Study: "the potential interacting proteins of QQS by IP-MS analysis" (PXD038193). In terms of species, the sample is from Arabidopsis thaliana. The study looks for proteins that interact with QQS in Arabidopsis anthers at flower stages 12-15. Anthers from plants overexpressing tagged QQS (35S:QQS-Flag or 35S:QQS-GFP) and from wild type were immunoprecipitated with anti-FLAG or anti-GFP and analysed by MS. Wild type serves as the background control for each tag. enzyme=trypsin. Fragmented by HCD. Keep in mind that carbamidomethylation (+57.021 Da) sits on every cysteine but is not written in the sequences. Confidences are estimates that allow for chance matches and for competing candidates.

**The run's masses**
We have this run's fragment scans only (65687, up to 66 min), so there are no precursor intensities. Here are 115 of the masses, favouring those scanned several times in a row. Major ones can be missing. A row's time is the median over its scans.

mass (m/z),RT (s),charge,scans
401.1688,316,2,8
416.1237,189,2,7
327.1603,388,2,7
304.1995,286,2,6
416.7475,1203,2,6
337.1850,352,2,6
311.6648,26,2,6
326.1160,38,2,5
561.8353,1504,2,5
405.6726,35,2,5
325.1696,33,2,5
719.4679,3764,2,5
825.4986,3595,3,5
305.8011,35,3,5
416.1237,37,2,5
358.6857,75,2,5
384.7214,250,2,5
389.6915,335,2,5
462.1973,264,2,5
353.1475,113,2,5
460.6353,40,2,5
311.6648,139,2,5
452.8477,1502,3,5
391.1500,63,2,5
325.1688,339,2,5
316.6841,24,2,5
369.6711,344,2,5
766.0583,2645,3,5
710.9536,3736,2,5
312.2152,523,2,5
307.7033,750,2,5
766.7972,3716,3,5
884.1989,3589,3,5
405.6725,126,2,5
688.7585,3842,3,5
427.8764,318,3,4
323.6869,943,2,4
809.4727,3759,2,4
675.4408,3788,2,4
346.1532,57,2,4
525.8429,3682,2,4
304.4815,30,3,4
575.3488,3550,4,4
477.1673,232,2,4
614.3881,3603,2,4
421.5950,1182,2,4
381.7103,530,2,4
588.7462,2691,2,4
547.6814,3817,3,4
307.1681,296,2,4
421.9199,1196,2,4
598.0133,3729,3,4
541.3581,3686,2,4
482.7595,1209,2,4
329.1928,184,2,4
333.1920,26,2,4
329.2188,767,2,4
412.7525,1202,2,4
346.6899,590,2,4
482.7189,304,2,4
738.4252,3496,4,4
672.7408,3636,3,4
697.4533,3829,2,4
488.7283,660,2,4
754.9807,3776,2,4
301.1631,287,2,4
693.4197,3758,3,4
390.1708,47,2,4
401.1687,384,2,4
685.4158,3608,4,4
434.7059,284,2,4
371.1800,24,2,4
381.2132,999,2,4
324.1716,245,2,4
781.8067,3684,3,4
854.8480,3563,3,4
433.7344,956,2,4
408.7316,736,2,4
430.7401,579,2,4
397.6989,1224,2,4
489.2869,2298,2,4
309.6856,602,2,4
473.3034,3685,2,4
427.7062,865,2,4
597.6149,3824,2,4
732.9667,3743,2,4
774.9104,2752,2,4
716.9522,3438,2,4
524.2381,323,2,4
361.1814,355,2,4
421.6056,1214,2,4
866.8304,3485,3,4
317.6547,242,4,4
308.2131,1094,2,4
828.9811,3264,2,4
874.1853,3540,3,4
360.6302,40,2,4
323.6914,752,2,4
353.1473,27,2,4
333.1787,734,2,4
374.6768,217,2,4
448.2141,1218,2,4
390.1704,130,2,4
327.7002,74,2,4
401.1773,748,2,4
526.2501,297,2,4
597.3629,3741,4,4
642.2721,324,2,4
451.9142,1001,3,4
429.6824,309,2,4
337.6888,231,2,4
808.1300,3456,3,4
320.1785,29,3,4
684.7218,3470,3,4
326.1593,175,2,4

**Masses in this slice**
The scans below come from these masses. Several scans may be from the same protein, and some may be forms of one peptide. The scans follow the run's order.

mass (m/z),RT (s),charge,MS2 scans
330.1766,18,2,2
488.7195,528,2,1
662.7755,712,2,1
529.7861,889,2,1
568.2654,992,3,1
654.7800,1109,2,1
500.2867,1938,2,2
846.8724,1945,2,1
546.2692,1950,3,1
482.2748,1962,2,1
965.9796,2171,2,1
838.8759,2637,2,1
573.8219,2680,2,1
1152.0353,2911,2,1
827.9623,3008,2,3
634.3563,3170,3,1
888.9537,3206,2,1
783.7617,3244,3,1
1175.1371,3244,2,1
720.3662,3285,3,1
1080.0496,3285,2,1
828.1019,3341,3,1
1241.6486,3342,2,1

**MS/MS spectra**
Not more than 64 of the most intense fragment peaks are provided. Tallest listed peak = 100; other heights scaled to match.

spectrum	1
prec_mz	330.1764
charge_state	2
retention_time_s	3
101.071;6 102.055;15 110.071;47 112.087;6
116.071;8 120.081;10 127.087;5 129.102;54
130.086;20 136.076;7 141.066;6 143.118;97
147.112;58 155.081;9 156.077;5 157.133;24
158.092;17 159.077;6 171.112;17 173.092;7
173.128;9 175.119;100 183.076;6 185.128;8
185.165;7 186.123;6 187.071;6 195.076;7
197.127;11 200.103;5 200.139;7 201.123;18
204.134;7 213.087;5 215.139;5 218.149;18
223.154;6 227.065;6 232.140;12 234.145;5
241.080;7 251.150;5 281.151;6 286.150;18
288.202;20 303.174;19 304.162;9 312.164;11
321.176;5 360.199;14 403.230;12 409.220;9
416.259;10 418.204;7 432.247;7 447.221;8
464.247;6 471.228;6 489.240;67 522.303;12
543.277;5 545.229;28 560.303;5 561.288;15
Fragment assignments: none
Assignment: no confident match

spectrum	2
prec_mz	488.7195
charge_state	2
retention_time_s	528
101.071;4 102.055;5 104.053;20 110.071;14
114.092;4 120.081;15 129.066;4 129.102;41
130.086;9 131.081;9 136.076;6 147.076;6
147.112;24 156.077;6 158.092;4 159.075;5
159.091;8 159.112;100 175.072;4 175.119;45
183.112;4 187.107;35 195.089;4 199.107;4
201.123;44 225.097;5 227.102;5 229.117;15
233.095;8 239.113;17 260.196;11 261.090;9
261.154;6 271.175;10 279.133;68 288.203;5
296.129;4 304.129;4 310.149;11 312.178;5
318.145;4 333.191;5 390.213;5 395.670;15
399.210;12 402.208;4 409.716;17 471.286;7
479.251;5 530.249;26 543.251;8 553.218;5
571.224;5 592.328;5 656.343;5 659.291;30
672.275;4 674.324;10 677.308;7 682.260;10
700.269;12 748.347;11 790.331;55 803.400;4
Fragment assignments:
175.119 y1 +R
312.178 y2 +H
399.210 y3 +S
530.249 y4 +M
659.291 y5 +E
790.331 y6 +M
395.670 y6++
187.107 b2 +SV
318.145 b3 +M
158.092 y1-NH3
159.112 a2
225.097 int(SH)
233.095 int(ME-CO)
261.090 int(ME)
102.055 imm(E)
104.053 imm(M)
110.071 imm(H)
Assignment: SVMEMSHR
Confidence: confident
Other possibilities: n/a

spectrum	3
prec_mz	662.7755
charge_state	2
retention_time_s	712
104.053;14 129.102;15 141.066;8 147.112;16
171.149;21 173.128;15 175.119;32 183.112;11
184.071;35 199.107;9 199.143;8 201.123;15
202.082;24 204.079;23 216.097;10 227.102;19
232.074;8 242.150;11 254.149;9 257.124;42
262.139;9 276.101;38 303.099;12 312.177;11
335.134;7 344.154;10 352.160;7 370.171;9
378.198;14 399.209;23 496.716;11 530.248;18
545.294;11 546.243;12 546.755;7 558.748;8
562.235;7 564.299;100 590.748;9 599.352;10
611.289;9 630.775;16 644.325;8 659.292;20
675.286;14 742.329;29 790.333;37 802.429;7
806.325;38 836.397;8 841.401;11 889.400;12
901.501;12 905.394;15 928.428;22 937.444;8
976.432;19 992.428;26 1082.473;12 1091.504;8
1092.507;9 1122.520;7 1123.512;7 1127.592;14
Relative to scan 2, the neutral mass is about 348.11 Da heavier. Recurring here: scan 2's y1, y2, y3, y4 and y5.
Fragment assignments:
175.119 y1 +R
312.177 y2 +H
399.209 y3 +S
530.248 y4 +M
659.292 y5 +E
806.325 y6 +M[Oxidation]
905.394 y7 +V
992.428 y8 +S
496.716 y8++
562.235 y9++ +M
590.748 y10++ +G
202.082 b3 +GSG
742.329 y6-CH4SO
841.401 y7-CH4SO
928.428 y8-CH4SO
558.748 y10-CH4SO++
184.071 b3-H2O
630.775 prec-CH4SO++
276.101 int(SGM)
104.053 imm(M)
Assignment: GSGMSVM[Oxidation]EMSHR
Confidence: tentative
Other possibilities: GSGMSVMEM[Oxidation]SHR (tentative)
The doubt is over which residue is modified.

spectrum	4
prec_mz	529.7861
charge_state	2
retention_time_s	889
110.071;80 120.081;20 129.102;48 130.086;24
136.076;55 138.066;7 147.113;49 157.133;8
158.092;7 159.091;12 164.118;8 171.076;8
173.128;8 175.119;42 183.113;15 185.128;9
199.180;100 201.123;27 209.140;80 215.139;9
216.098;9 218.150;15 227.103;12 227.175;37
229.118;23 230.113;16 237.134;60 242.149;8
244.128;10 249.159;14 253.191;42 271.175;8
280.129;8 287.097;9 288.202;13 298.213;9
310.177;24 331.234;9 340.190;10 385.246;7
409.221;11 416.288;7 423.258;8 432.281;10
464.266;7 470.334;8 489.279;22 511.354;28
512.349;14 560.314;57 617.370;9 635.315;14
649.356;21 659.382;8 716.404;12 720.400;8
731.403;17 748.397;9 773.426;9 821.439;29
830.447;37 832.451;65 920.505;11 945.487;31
Fragment assignments:
175.119 y1 +R
288.202 y2 +L
489.279 y5 +SGG
560.314 y6 +A
659.382 y7 +V
716.404 y8 +G
773.426 y9 +G
830.447 y10 +G
229.118 b2 +LD
158.092 y1-NH3
271.175 y2-NH3
201.123 a2
216.098 int(ASG)
287.097 int(DGGG)
Assignment: LDGGGVASGGLR
Confidence: confident
Other possibilities: n/a
Probably mixed in: ILTNNATIAK, charge 2, m/z 529.81; its peaks: y1 147.113, y2 218.150, b2 227.175, y3 331.234, y4 432.281, y7 731.403, y8 832.451

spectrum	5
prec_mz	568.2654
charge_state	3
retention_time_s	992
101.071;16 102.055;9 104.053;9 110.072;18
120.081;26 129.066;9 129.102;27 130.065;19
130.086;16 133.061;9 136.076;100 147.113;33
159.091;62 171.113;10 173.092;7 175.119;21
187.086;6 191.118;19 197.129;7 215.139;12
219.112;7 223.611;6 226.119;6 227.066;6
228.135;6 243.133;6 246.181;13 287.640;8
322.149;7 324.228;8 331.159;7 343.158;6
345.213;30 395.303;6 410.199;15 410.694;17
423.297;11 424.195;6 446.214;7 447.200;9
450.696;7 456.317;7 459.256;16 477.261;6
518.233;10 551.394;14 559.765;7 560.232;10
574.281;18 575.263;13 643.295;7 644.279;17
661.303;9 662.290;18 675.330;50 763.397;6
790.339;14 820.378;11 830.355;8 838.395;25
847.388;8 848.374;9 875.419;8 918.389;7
Fragment assignments:
147.113 y1 +K
345.213 y3 +PT
459.256 y4 +N
574.281 y5 +D
675.330 y6 +T
838.395 y7 +Y
226.119 b2 +QP
129.102 y1-H2O
130.086 y1-NH3
820.378 y7-H2O
410.694 y7-H2O++
446.214 b4-H2O
447.200 b4-NH3
223.611 b4-H2O++
518.233 b5-NH3
661.303 b7-H2O
662.290 b7-NH3
331.159 b7-H2O++
847.388 b8-H2O
848.374 b8-NH3
424.195 b8-H2O++
101.071 a1
129.066 int(AG)
110.072 imm(H)
136.076 imm(Y)
159.091 imm(W)
Assignment: QPTHAGSWYTDNPTK
Confidence: confident
Other possibilities: n/a

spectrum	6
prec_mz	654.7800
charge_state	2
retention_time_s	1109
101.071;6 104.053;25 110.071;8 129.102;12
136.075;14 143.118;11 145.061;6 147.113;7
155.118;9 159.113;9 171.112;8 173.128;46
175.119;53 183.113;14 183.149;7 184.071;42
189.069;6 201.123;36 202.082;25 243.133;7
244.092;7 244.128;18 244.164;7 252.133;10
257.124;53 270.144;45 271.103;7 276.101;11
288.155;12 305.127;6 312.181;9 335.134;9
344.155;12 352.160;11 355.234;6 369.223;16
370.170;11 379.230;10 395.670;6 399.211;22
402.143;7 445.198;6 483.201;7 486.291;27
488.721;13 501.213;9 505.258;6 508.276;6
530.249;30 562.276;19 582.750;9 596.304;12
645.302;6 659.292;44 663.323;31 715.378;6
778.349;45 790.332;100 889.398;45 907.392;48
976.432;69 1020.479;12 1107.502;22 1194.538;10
Against scan 2, this peptide measures about 332.12 Da heavier. Shared peaks include that scan's y1, y2, y3, y4, y5, y6 and y6++.
Fragment assignments:
175.119 y1 +R
312.181 y2 +H
399.211 y3 +S
530.249 y4 +M
659.292 y5 +E
790.332 y6 +M
395.670 y6++
889.398 y7 +V
976.432 y8 +S
488.721 y8++
582.750 y10++ +GM
145.061 b2 +GS
202.082 b3 +G
184.071 b3-H2O
402.143 b5-H2O
501.213 b6-H2O
189.069 int(GM)
276.101 int(SGM)
104.053 imm(M)
110.071 imm(H)
Assignment: GSGMSVMEMSHR
Confidence: confident
Other possibilities: n/a

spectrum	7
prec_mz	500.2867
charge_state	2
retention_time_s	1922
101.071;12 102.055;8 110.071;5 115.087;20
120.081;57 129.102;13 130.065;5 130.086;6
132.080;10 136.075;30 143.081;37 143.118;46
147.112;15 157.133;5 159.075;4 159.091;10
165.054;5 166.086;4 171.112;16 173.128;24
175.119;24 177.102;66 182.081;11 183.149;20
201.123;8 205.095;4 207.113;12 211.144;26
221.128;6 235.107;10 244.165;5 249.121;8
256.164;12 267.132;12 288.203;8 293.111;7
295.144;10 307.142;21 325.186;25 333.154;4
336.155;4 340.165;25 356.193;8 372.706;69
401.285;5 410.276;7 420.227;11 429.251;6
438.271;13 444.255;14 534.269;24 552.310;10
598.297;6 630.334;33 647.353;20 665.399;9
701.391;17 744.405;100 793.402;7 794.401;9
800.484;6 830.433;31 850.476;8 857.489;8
Fragment assignments:
147.112 y1 +K
307.142 y2 +C
420.227 y3 +L
534.269 y4 +N
647.353 y5 +L
744.405 y6 +P
372.706 y6++
857.489 y7 +L
429.251 y7++
143.081 b2 +AA
256.164 b3 +L
129.102 y1-H2O
130.086 y1-NH3
115.087 a2
325.186 int(PLN)
438.271 int(LPLN)
598.297 int(PLNLC)
Assignment: AALPLNLCK
Confidence: confident
Other possibilities: n/a

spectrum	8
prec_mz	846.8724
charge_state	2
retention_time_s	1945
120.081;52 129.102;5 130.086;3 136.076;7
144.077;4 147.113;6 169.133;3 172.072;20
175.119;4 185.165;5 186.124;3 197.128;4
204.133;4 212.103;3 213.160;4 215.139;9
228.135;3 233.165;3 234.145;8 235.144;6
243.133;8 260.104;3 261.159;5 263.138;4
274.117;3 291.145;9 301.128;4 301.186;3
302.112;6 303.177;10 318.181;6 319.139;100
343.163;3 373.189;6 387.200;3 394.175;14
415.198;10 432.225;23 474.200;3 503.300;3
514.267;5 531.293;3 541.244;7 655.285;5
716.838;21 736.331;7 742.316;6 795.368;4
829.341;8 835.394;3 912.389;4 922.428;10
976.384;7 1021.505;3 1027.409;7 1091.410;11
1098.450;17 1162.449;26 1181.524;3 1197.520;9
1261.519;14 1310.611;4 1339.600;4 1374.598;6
Fragment assignments:
147.113 y1 +K
234.145 y2 +S
394.175 y3 +C
541.244 y4 +F
655.285 y5 +N
742.316 y6 +S
976.384 y8 +M[Oxidation]S
1091.410 y9 +D
1162.449 y10 +A
1261.519 y11 +V
1374.598 y12 +L
172.072 b2 +NG
319.139 b3 +F
432.225 b4 +L
531.293 b5 +V
129.102 y1-H2O
130.086 y1-NH3
912.389 y8-CH4SO
1027.409 y9-CH4SO
1098.450 y10-CH4SO
1197.520 y11-CH4SO
301.128 b3-H2O
302.112 b3-NH3
415.198 b4-NH3
514.267 b5-NH3
144.077 a2
291.145 a3
503.300 a5
185.165 int(LV-CO)
213.160 int(LV)
233.165 int(FL-CO)
261.159 int(FL)
318.181 int(GFL)
120.081 imm(F)
Assignment: NGFLVADM[Oxidation]SSNFCSK
Confidence: confident
Other possibilities: n/a

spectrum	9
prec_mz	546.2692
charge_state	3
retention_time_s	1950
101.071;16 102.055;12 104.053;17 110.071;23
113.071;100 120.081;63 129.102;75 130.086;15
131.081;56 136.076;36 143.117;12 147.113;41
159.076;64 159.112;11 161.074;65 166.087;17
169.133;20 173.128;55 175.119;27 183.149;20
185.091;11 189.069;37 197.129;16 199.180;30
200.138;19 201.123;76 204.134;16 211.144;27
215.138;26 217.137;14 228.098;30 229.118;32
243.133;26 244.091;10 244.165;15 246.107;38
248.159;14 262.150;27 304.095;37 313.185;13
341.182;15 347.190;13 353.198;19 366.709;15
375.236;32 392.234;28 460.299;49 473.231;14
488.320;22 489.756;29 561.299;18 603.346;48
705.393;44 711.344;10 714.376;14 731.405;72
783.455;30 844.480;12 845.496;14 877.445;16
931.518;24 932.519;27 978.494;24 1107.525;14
Fragment assignments:
147.113 y1 +K
705.393 y6
353.198 y6++
877.445 y8 +GD
978.494 y9 +T
489.756 y9++
1107.525 y10 +E
189.069 b2 +GM
304.095 b3 +D
129.102 y1-H2O
130.086 y1-NH3
161.074 a2
102.055 imm(E)
104.053 imm(M)
120.081 imm(F)
Assignment: GMDIIETGDPDAFKK
Confidence: confident
Other possibilities: n/a

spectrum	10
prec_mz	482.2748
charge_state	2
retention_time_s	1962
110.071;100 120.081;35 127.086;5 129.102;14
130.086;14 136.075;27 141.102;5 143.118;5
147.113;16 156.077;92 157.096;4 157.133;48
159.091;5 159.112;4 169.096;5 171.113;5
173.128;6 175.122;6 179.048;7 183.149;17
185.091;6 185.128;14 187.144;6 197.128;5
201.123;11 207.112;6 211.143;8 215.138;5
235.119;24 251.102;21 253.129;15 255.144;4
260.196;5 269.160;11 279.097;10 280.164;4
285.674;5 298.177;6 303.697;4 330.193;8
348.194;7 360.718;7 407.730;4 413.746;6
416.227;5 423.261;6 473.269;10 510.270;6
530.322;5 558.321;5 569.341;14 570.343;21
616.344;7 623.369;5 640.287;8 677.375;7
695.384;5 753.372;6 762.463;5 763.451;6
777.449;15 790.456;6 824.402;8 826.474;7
Fragment assignments:
156.077 y1 +H
269.160 y2 +L
416.227 y3 +F
616.344 y5 +SI
826.474 y7 +PI
413.746 y7++
235.119 b2 +HP
695.384 b6
348.194 b6++
330.193 b3-H2O
677.375 b6-H2O
790.456 b7-H2O
473.269 prec-H2O++
173.128 int(IS-CO)
183.149 int(PI-CO)
201.123 int(IS)
211.143 int(PI)
280.164 int(PIS-H2O)
298.177 int(PIS)
110.071 imm(H)
120.081 imm(F)
Assignment: HPISIFLH
Confidence: confident
Other possibilities: n/a

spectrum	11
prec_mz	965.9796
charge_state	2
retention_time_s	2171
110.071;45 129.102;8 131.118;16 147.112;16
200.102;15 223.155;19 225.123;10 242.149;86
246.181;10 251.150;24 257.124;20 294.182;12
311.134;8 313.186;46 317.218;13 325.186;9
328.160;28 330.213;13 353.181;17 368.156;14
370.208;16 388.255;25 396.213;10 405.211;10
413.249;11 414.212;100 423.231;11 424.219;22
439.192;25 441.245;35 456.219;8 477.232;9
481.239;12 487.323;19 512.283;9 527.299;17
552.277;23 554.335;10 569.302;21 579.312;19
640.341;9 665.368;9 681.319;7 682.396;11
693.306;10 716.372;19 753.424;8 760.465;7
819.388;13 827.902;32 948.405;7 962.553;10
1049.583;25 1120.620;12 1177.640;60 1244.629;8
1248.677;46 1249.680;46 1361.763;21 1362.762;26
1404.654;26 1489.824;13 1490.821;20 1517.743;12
Fragment assignments:
147.112 y1 +K
294.182 y2 +F
579.312 y5 +GVE
716.372 y6 +H
1244.629 y11
1404.654 y12 +C
1517.743 y13 +I
827.902 y14++ +H
414.212 b3 +YLH
527.299 b4 +I
819.388 b14++
129.102 y1-H2O
405.211 y3-H2O
481.239 int(ETIH)
110.071 imm(H)
Assignment: YLHICANETIHGVEFK
Confidence: confident
Other possibilities: n/a
Probably mixed in: LQAQGALAGASTTSSVVAAVK, charge 2, m/z 965.53; its peaks: b2 242.149, y2 246.181, b3 313.186, y3 317.218, y4 388.255, b4 441.245, y5 487.323, b6 569.302, b8 753.424, y10 962.553, y11 1049.583, y12 1120.620, y13 1177.640, y14 1248.677, y15 1361.763, y17 1489.824

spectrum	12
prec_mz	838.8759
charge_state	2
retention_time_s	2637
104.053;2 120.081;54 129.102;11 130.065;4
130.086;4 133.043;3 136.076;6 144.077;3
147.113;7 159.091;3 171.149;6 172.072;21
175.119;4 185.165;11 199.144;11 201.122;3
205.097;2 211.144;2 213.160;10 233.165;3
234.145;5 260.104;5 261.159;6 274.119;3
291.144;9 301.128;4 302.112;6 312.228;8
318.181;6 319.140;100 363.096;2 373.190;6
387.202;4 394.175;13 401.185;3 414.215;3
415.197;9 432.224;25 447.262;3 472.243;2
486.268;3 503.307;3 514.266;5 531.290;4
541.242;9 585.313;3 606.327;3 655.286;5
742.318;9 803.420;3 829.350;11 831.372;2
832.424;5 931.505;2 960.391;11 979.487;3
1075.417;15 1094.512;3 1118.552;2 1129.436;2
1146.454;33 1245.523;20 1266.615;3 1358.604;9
Compared with scan 8, the neutral mass is about 15.99 Da lighter. Shared peaks include scan 8's b4, b5, y1, y2, y3, y4, y5 and y6. Moved by the same mass: that scan's y8 to 960.391, y9 to 1075.417, y10 to 1146.454, y11 to 1245.523, y12 to 1358.604.
Fragment assignments:
147.113 y1 +K
234.145 y2 +S
394.175 y3 +C
541.242 y4 +F
655.286 y5 +N
742.318 y6 +S
829.350 y7 +S
960.391 y8 +M
1075.417 y9 +D
1146.454 y10 +A
1245.523 y11 +V
1358.604 y12 +L
172.072 b2 +NG
319.140 b3 +F
432.224 b4 +L
531.290 b5 +V
129.102 y1-H2O
130.086 y1-NH3
1129.436 y10-NH3
301.128 b3-H2O
302.112 b3-NH3
414.215 b4-H2O
415.197 b4-NH3
514.266 b5-NH3
831.372 b8-NH3
144.077 a2
291.144 a3
185.165 int(LV-CO)
205.097 int(GF)
213.160 int(LV)
233.165 int(FL-CO)
261.159 int(FL)
318.181 int(GFL)
104.053 imm(M)
120.081 imm(F)
133.043 imm(C(cam))
Assignment: NGFLVADMSSNFCSK
Confidence: confident
Other possibilities: n/a

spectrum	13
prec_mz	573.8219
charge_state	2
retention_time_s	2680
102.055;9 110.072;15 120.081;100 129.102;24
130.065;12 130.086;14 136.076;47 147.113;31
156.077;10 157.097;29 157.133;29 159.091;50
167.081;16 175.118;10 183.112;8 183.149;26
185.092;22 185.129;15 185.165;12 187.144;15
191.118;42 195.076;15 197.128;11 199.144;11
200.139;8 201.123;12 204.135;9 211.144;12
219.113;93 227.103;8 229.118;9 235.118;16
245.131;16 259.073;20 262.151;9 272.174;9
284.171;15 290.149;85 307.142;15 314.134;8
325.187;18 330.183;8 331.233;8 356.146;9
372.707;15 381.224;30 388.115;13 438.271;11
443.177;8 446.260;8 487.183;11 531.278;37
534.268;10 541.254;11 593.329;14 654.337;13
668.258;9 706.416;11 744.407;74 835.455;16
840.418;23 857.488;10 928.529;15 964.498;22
Against scan 7, this peptide measures about 147.07 Da heavier. The peaks in common include scan 7's y1, y2, y4, y6, y6++ and y7. Moved by the same mass: scan 7's b2 to 290.149 (b3 here).
Fragment assignments:
147.113 y1 +K
307.142 y2 +C
534.268 y4 +NL
744.407 y6 +PL
372.707 y6++
857.488 y7 +L
928.529 y8 +A
219.113 b2 +FA
290.149 b3 +A
129.102 y1-H2O
130.086 y1-NH3
191.118 a2
262.151 a3
325.187 int(PLN)
438.271 int(LPLN)
120.081 imm(F)
Assignment: FAALPLNLCK
Confidence: confident
Other possibilities: n/a

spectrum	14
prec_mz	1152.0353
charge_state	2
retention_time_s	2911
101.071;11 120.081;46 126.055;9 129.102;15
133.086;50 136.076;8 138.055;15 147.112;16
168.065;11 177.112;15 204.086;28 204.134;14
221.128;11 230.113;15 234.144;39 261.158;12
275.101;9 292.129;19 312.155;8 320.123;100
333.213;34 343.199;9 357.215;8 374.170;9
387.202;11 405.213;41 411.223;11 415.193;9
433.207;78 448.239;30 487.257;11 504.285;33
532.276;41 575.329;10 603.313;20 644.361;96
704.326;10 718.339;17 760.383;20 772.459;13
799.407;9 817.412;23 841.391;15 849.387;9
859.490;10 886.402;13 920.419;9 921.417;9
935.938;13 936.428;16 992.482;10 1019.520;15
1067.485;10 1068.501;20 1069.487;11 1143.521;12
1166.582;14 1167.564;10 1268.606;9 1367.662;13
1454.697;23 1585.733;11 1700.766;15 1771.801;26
Fragment assignments:
147.112 y1 +K
234.144 y2 +S
333.213 y3 +V
448.239 y4 +D
644.361 y6 +PV
772.459 y7 +K
859.490 y8 +S
1019.520 y9 +C
1166.582 y10 +F
1367.662 y12 +SN
1454.697 y13 +S
1585.733 y14 +M
1700.766 y15 +D
1771.801 y16 +A
886.402 y16++
935.938 y17++ +V
992.482 y18++ +L
320.123 b3 +N[Deamidated]GF
433.207 b4 +L
532.276 b5 +V
603.313 b6 +A
718.339 b7 +D
849.387 b8 +M
129.102 y1-H2O
415.193 b4-H2O
292.129 a3
405.213 a4
504.285 a5
1143.521 prec-NH3++
261.158 int(FL)
312.155 int(PVD)
411.223 int(PVDV)
120.081 imm(F)
Assignment: N[Deamidated]GFLVADMSSNFCSKPVDVSK
Confidence: confident
Other possibilities: n/a

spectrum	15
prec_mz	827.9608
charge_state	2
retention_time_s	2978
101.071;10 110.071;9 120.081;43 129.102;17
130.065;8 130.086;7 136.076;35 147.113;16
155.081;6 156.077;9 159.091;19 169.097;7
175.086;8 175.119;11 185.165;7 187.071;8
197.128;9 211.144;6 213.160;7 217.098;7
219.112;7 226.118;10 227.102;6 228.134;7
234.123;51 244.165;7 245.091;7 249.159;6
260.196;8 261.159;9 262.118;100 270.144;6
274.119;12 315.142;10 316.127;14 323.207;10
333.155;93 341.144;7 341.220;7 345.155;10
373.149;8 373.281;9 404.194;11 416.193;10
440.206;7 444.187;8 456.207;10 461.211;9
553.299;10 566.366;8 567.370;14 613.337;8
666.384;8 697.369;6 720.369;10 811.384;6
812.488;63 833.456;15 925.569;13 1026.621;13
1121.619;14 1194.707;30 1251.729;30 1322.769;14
Fragment assignments:
147.113 y1 +K
260.196 y2 +L
373.281 y3 +L
812.488 y7
925.569 y8 +L
1026.621 y9 +T
1194.707 y11 +PA
1251.729 y12 +G
1322.769 y13 +A
262.118 b2 +NF
333.155 b3 +A
404.194 b4 +A
461.211 b5 +G
129.102 y1-H2O
130.086 y1-NH3
245.091 b2-NH3
315.142 b3-H2O
316.127 b3-NH3
444.187 b5-NH3
234.123 a2
155.081 int(GP)
169.097 int(PA)
185.165 int(VL-CO)
211.144 int(LP)
213.160 int(VL)
219.112 int(FA)
226.118 int(AGP)
227.102 int(PE)
270.144 int(PAT)
341.144 int(PEN)
553.299 int(PENVL)
666.384 int(PENVLL)
120.081 imm(F)
Assignment: NFAAGPATLPENVLLK
Confidence: confident
Other possibilities: n/a

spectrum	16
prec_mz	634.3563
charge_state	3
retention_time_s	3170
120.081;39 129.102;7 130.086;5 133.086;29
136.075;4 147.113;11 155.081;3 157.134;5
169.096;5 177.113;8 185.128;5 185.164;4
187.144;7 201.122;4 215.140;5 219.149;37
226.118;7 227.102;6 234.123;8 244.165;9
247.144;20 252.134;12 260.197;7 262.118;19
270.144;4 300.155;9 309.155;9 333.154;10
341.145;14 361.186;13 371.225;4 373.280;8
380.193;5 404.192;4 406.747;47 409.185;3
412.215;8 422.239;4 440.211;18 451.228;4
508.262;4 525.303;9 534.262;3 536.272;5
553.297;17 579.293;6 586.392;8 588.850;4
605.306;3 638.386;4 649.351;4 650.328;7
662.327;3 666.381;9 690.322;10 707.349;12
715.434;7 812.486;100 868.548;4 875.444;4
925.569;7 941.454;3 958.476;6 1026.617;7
Relative to scan 15, this peptide measures about 246.14 Da heavier. Shared peaks include that scan's y1, y2, y3, y7, y8 and y9. Shifted by that mass: that scan's b3 to 579.293 (b5 here), b4 to 650.328 (b6 here), b5 to 707.349 (b7 here).
Fragment assignments:
147.113 y1 +K
260.197 y2 +L
373.280 y3 +L
187.144 y3++
586.392 y5 +NV
715.434 y6 +E
812.486 y7 +P
406.747 y7++
925.569 y8 +L
1026.617 y9 +T
247.144 b2 +VF
361.186 b3 +N
579.293 b5 +FA
650.328 b6 +A
707.349 b7 +G
875.444 b9 +PA
129.102 y1-H2O
130.086 y1-NH3
588.850 y11-H2O++
690.322 b7-NH3
958.476 b10-H2O
219.149 a2
155.081 int(GP)
169.096 int(PA)
215.140 int(TL)
226.118 int(AGP)
227.102 int(PE)
234.123 int(FN-CO)
252.134 int(PAT-H2O)
262.118 int(FN)
270.144 int(PAT)
333.154 int(NFA)
341.145 int(PEN)
404.192 int(NFAA)
409.185 int(FNF)
440.211 int(PENV)
553.297 int(PENVL)
666.381 int(PENVLL)
120.081 imm(F)
Assignment: VFNFAAGPATLPENVLLK
Confidence: confident
Other possibilities: n/a

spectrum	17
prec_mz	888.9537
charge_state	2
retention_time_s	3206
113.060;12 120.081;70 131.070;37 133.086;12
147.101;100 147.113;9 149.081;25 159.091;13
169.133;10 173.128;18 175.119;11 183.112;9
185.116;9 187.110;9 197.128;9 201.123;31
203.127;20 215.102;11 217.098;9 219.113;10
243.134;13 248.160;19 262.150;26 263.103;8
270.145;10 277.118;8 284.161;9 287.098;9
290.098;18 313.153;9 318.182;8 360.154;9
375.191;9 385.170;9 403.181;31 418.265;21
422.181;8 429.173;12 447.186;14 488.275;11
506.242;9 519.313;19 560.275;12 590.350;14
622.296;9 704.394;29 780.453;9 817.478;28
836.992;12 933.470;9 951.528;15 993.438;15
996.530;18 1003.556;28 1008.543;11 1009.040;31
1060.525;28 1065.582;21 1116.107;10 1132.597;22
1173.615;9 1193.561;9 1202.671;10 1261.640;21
Fragment assignments:
147.113 y1 +K
248.160 y2 +T
418.265 y4 +GL
519.313 y5 +T
590.350 y6 +A
704.394 y7 +N
817.478 y8 +L
1003.556 y9 +W
1132.597 y10 +E
1261.640 y11 +E
201.123 b2 +LS
403.181 b4 +SD
183.112 b2-H2O
270.145 b3-H2O
385.170 b4-H2O
173.128 a2
290.098 int(SSD)
159.091 imm(W)
Assignment: LSSDLEEWLNATGLTK
Confidence: confident
Other possibilities: n/a

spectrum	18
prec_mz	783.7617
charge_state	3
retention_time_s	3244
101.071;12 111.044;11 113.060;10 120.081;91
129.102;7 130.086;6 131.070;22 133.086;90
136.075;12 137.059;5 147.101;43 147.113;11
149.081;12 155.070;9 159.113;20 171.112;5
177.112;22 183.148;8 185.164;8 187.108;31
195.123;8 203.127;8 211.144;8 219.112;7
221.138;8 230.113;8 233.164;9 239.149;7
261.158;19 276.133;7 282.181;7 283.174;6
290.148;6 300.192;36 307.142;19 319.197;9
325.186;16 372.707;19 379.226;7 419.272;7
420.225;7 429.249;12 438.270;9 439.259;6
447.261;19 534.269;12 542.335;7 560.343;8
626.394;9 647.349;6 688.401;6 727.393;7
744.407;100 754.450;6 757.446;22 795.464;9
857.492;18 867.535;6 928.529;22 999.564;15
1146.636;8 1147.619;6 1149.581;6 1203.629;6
Compared with scan 13, the neutral mass is about 1202.63 Da heavier. The peaks in common include that scan's y1, y2, y4, y6, y6++, y7 and y8.
Fragment assignments:
147.113 y1 +K
307.142 y2 +C
420.225 y3 +L
534.269 y4 +N
647.349 y5 +L
744.407 y6 +P
372.707 y6++
857.492 y7 +L
429.249 y7++
928.529 y8 +A
999.564 y9 +A
1146.636 y10 +F
187.108 b2 +SV
300.192 b3 +L
447.261 b4 +F
560.343 b5 +L
688.401 b6 +Q
1203.629 b12
129.102 y1-H2O
130.086 y1-NH3
282.181 b3-H2O
542.335 b5-H2O
159.113 a2
183.148 int(LP-CO)
211.144 int(LP)
219.112 int(FA)
230.113 int(TQ)
233.164 int(LF-CO)
261.158 int(LF)
276.133 int(QF)
290.148 int(FAA)
325.186 int(PLN)
438.270 int(LPLN)
101.071 imm(Q)
120.081 imm(F)
Assignment: SVLFLQGGATTQFAALPLNLCK
Confidence: confident
Other possibilities: n/a

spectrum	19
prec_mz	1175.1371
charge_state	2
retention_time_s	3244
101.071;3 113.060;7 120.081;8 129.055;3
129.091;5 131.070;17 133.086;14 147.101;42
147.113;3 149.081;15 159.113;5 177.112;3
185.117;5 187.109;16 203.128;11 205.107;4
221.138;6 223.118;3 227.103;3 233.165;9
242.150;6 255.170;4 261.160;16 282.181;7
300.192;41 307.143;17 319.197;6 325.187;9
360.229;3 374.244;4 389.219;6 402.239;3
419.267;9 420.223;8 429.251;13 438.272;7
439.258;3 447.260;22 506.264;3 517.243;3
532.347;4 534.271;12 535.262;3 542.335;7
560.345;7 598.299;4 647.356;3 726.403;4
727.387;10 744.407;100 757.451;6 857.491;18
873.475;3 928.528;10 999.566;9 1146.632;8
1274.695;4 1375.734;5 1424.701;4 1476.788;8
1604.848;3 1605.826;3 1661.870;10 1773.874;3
The same neutral mass as scan 18, at another charge and at about the same time. Recurring here: that scan's y3, y4, y5, y6, y7, y8, y9 and y10.
Fragment assignments:
147.113 y1 +K
307.143 y2 +C
420.223 y3 +L
534.271 y4 +N
647.356 y5 +L
744.407 y6 +P
857.491 y7 +L
928.528 y8 +A
999.566 y9 +A
1146.632 y10 +F
1274.695 y11 +Q
1375.734 y12 +T
1476.788 y13 +T
1604.848 y15 +GA
1661.870 y16 +G
187.109 b2 +SV
300.192 b3 +L
447.260 b4 +F
560.345 b5 +L
873.475 b9
517.243 y4-NH3
727.387 y6-NH3
282.181 b3-H2O
429.251 b4-H2O
542.335 b5-H2O
159.113 a2
419.267 a4
532.347 a5
233.165 int(LF-CO)
242.150 int(LQ)
261.160 int(LF)
325.187 int(PLN)
360.229 int(VLF)
374.244 int(LFL)
389.219 int(FLQ)
438.272 int(LPLN)
598.299 int(PLNLC)
101.071 imm(Q)
120.081 imm(F)
Assignment: SVLFLQGGATTQFAALPLNLCK
Confidence: confident
Other possibilities: n/a

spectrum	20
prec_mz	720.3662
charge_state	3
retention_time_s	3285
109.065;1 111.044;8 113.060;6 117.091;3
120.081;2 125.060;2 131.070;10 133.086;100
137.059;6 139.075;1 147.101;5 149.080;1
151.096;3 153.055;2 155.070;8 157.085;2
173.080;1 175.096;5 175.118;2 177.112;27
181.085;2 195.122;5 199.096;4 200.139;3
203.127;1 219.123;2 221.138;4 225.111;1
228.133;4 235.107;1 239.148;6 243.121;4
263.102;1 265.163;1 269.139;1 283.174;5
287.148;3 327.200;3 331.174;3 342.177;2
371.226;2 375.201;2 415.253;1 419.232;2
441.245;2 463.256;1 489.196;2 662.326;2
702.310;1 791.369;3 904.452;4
Fragment assignments:
175.118 y1 +R
662.326 y5
791.369 y6 +E
904.452 y7 +L
228.133 b2 +NL
342.177 b3 +N
441.245 b4 +V
200.139 a2
120.081 imm(F)
Assignment: NLNVPFEDVNILENEMLR
Confidence: fairly confident
Other possibilities: n/a

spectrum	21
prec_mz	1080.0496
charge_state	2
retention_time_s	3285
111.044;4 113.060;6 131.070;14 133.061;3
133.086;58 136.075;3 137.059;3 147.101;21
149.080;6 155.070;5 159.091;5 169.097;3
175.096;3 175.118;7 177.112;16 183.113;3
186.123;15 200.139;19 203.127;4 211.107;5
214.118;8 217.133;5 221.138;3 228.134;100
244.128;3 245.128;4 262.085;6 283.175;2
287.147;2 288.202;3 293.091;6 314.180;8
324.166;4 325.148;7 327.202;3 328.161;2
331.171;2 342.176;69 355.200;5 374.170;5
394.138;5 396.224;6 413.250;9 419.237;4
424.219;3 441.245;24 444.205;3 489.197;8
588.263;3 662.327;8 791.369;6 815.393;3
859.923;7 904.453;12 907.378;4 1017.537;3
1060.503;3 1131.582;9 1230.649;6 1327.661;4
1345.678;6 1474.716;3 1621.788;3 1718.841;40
Same neutral mass as scan 20, at another charge and at about the same time. Shared peaks include scan 20's b2, b3, b4, y1, y5, y6 and y7.
Fragment assignments:
175.118 y1 +R
288.202 y2 +L
662.327 y5 +NEM
791.369 y6 +E
904.453 y7 +L
1017.537 y8 +I
1131.582 y9 +N
1230.649 y10 +V
1345.678 y11 +D
1474.716 y12 +E
1621.788 y13 +F
1718.841 y14 +P
859.923 y14++
228.134 b2 +NL
342.176 b3 +N
441.245 b4 +V
1327.661 y11-H2O
211.107 b2-NH3
324.166 b3-H2O
325.148 b3-NH3
424.219 b4-NH3
200.139 a2
314.180 a3
413.250 a4
186.123 int(NV-CO)
214.118 int(NV)
217.133 int(PF-CO)
245.128 int(PF)
327.202 int(LNV)
374.170 int(PFE)
489.197 int(PFED)
588.263 int(PFEDV)
Assignment: NLNVPFEDVNILENEMLR
Confidence: confident
Other possibilities: n/a

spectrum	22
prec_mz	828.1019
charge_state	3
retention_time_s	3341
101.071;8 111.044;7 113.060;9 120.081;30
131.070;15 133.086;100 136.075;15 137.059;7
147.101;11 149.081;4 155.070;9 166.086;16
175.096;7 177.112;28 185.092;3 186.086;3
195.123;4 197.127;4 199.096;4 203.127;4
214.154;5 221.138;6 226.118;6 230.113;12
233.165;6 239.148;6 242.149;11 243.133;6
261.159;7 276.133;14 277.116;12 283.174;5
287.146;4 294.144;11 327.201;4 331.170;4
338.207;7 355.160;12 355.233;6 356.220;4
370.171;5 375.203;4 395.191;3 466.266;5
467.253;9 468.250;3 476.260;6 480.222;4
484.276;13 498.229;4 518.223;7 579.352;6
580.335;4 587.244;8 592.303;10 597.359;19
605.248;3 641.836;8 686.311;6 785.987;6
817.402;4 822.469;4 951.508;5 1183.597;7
Fragment assignments:
166.086 y1 +F
294.144 y2 +Q
395.191 y3 +T
242.149 b2 +QL
355.233 b3 +L
484.276 b4 +E
597.359 b5 +I
822.469 b7 +PQ
951.508 b8 +E
276.133 y2-H2O
277.116 y2-NH3
338.207 b3-NH3
466.266 b4-H2O
467.253 b4-NH3
579.352 b5-H2O
580.335 b5-NH3
1183.597 b10-H2O
101.071 a1
214.154 a2
186.086 int(GGA)
230.113 int(GAT)
355.160 int(PQE)
518.223 int(PQEY)
120.081 imm(F)
136.075 imm(Y)
Assignment: QLLEIPQEYSVLFLQGGATTQF
Confidence: fairly confident
Other possibilities: n/a

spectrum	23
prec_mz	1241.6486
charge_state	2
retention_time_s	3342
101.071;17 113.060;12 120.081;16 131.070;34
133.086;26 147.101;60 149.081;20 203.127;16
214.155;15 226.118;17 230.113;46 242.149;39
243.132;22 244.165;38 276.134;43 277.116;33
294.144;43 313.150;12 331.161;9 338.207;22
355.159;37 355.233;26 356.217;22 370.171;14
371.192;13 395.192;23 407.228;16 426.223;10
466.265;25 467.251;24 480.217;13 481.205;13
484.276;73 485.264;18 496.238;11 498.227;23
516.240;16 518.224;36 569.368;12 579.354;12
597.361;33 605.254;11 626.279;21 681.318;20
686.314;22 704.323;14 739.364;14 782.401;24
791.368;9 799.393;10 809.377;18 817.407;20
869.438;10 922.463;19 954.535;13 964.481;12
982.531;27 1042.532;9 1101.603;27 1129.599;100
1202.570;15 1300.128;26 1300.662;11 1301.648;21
The same neutral mass as scan 22, at another charge and at about the same time. Recurring here: that scan's b2, b3, b4, b5, y2 and y3.
Fragment assignments:
294.144 y2 +QF
395.192 y3 +T
496.238 y4 +T
681.318 y7 +GGA
809.377 y8 +Q
922.463 y9 +L
242.149 b2 +QL
355.233 b3 +L
484.276 b4 +E
597.361 b5 +I
276.134 y2-H2O
277.116 y2-NH3
791.368 y8-H2O
338.207 b3-NH3
466.265 b4-H2O
467.251 b4-NH3
579.354 b5-H2O
101.071 a1
214.155 a2
569.368 a5
230.113 int(GAT)
313.150 int(TTQ-H2O)
331.161 int(TTQ)
355.159 int(PQE)
356.217 int(LLE)
518.224 int(PQEY)
605.254 int(PQEYS)
704.323 int(PQEYSV)
120.081 imm(F)
Assignment: QLLEIPQEYSVLFLQGGATTQF
Confidence: confident
Other possibilities: n/a

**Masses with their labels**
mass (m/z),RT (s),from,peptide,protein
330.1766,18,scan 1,not assigned,-
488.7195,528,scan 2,SVMEMSHR,PSAT1 (or a close relative)
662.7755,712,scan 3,GSGMSVM[Oxidation]EMSHR (site uncertain),PSAT1 (or a close relative)
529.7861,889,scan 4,LDGGGVASGGLR,KDSA1 (or a close relative)
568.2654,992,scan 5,QPTHAGSWYTDNPTK,AmmeMemoRadiSam system protein B (Q9SIR5)
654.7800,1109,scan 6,GSGMSVMEMSHR,PSAT1 (or a close relative)
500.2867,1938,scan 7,AALPLNLCK,PSAT1 (or a close relative)
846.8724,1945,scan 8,NGFLVADM[Oxidation]SSNFCSK,PSAT1
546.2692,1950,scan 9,GMDIIETGDPDAFKK,AmmeMemoRadiSam system protein B (Q9SIR5)
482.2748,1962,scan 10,HPISIFLH,AmmeMemoRadiSam system protein B (Q9SIR5)
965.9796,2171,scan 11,YLHICANETIHGVEFK,PSAT1 (or a close relative)
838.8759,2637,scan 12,NGFLVADMSSNFCSK,PSAT1
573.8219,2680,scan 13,FAALPLNLCK,PSAT1 (or a close relative)
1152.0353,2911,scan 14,N[Deamidated]GFLVADMSSNFCSKPVDVSK,PSAT1
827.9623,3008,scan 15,NFAAGPATLPENVLLK,PSAT1
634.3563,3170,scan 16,VFNFAAGPATLPENVLLK,PSAT1
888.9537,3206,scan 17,LSSDLEEWLNATGLTK,AmmeMemoRadiSam system protein B (Q9SIR5)
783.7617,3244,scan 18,SVLFLQGGATTQFAALPLNLCK,PSAT1 (or a close relative)
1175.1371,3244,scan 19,SVLFLQGGATTQFAALPLNLCK,PSAT1 (or a close relative)
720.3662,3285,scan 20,NLNVPFEDVNILENEMLR,GRXS14
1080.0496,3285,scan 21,NLNVPFEDVNILENEMLR,GRXS14
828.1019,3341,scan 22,QLLEIPQEYSVLFLQGGATTQF,PSAT1
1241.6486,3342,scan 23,QLLEIPQEYSVLFLQGGATTQF,PSAT1

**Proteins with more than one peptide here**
- Scans 2, 3, 6, 7, 8, 11, 12, 13, 14, 15, 16, 18, 19, 22 and 23: 11 peptides of Phosphoserine aminotransferase 1, chloroplastic (PSAT1, Q96255). These scans cover residues 73-90, 100-111, 128-158, 213-228 and 235-255 of its 430 residues. 6 of the peptides could also come from a close relative.
- Scans 5, 9, 10 and 17: 4 peptides of AmmeMemoRadiSam system protein B (At2g25280, Q9SIR5). These scans cover residues 6-36, 216-230 and 243-250 of its 291 residues.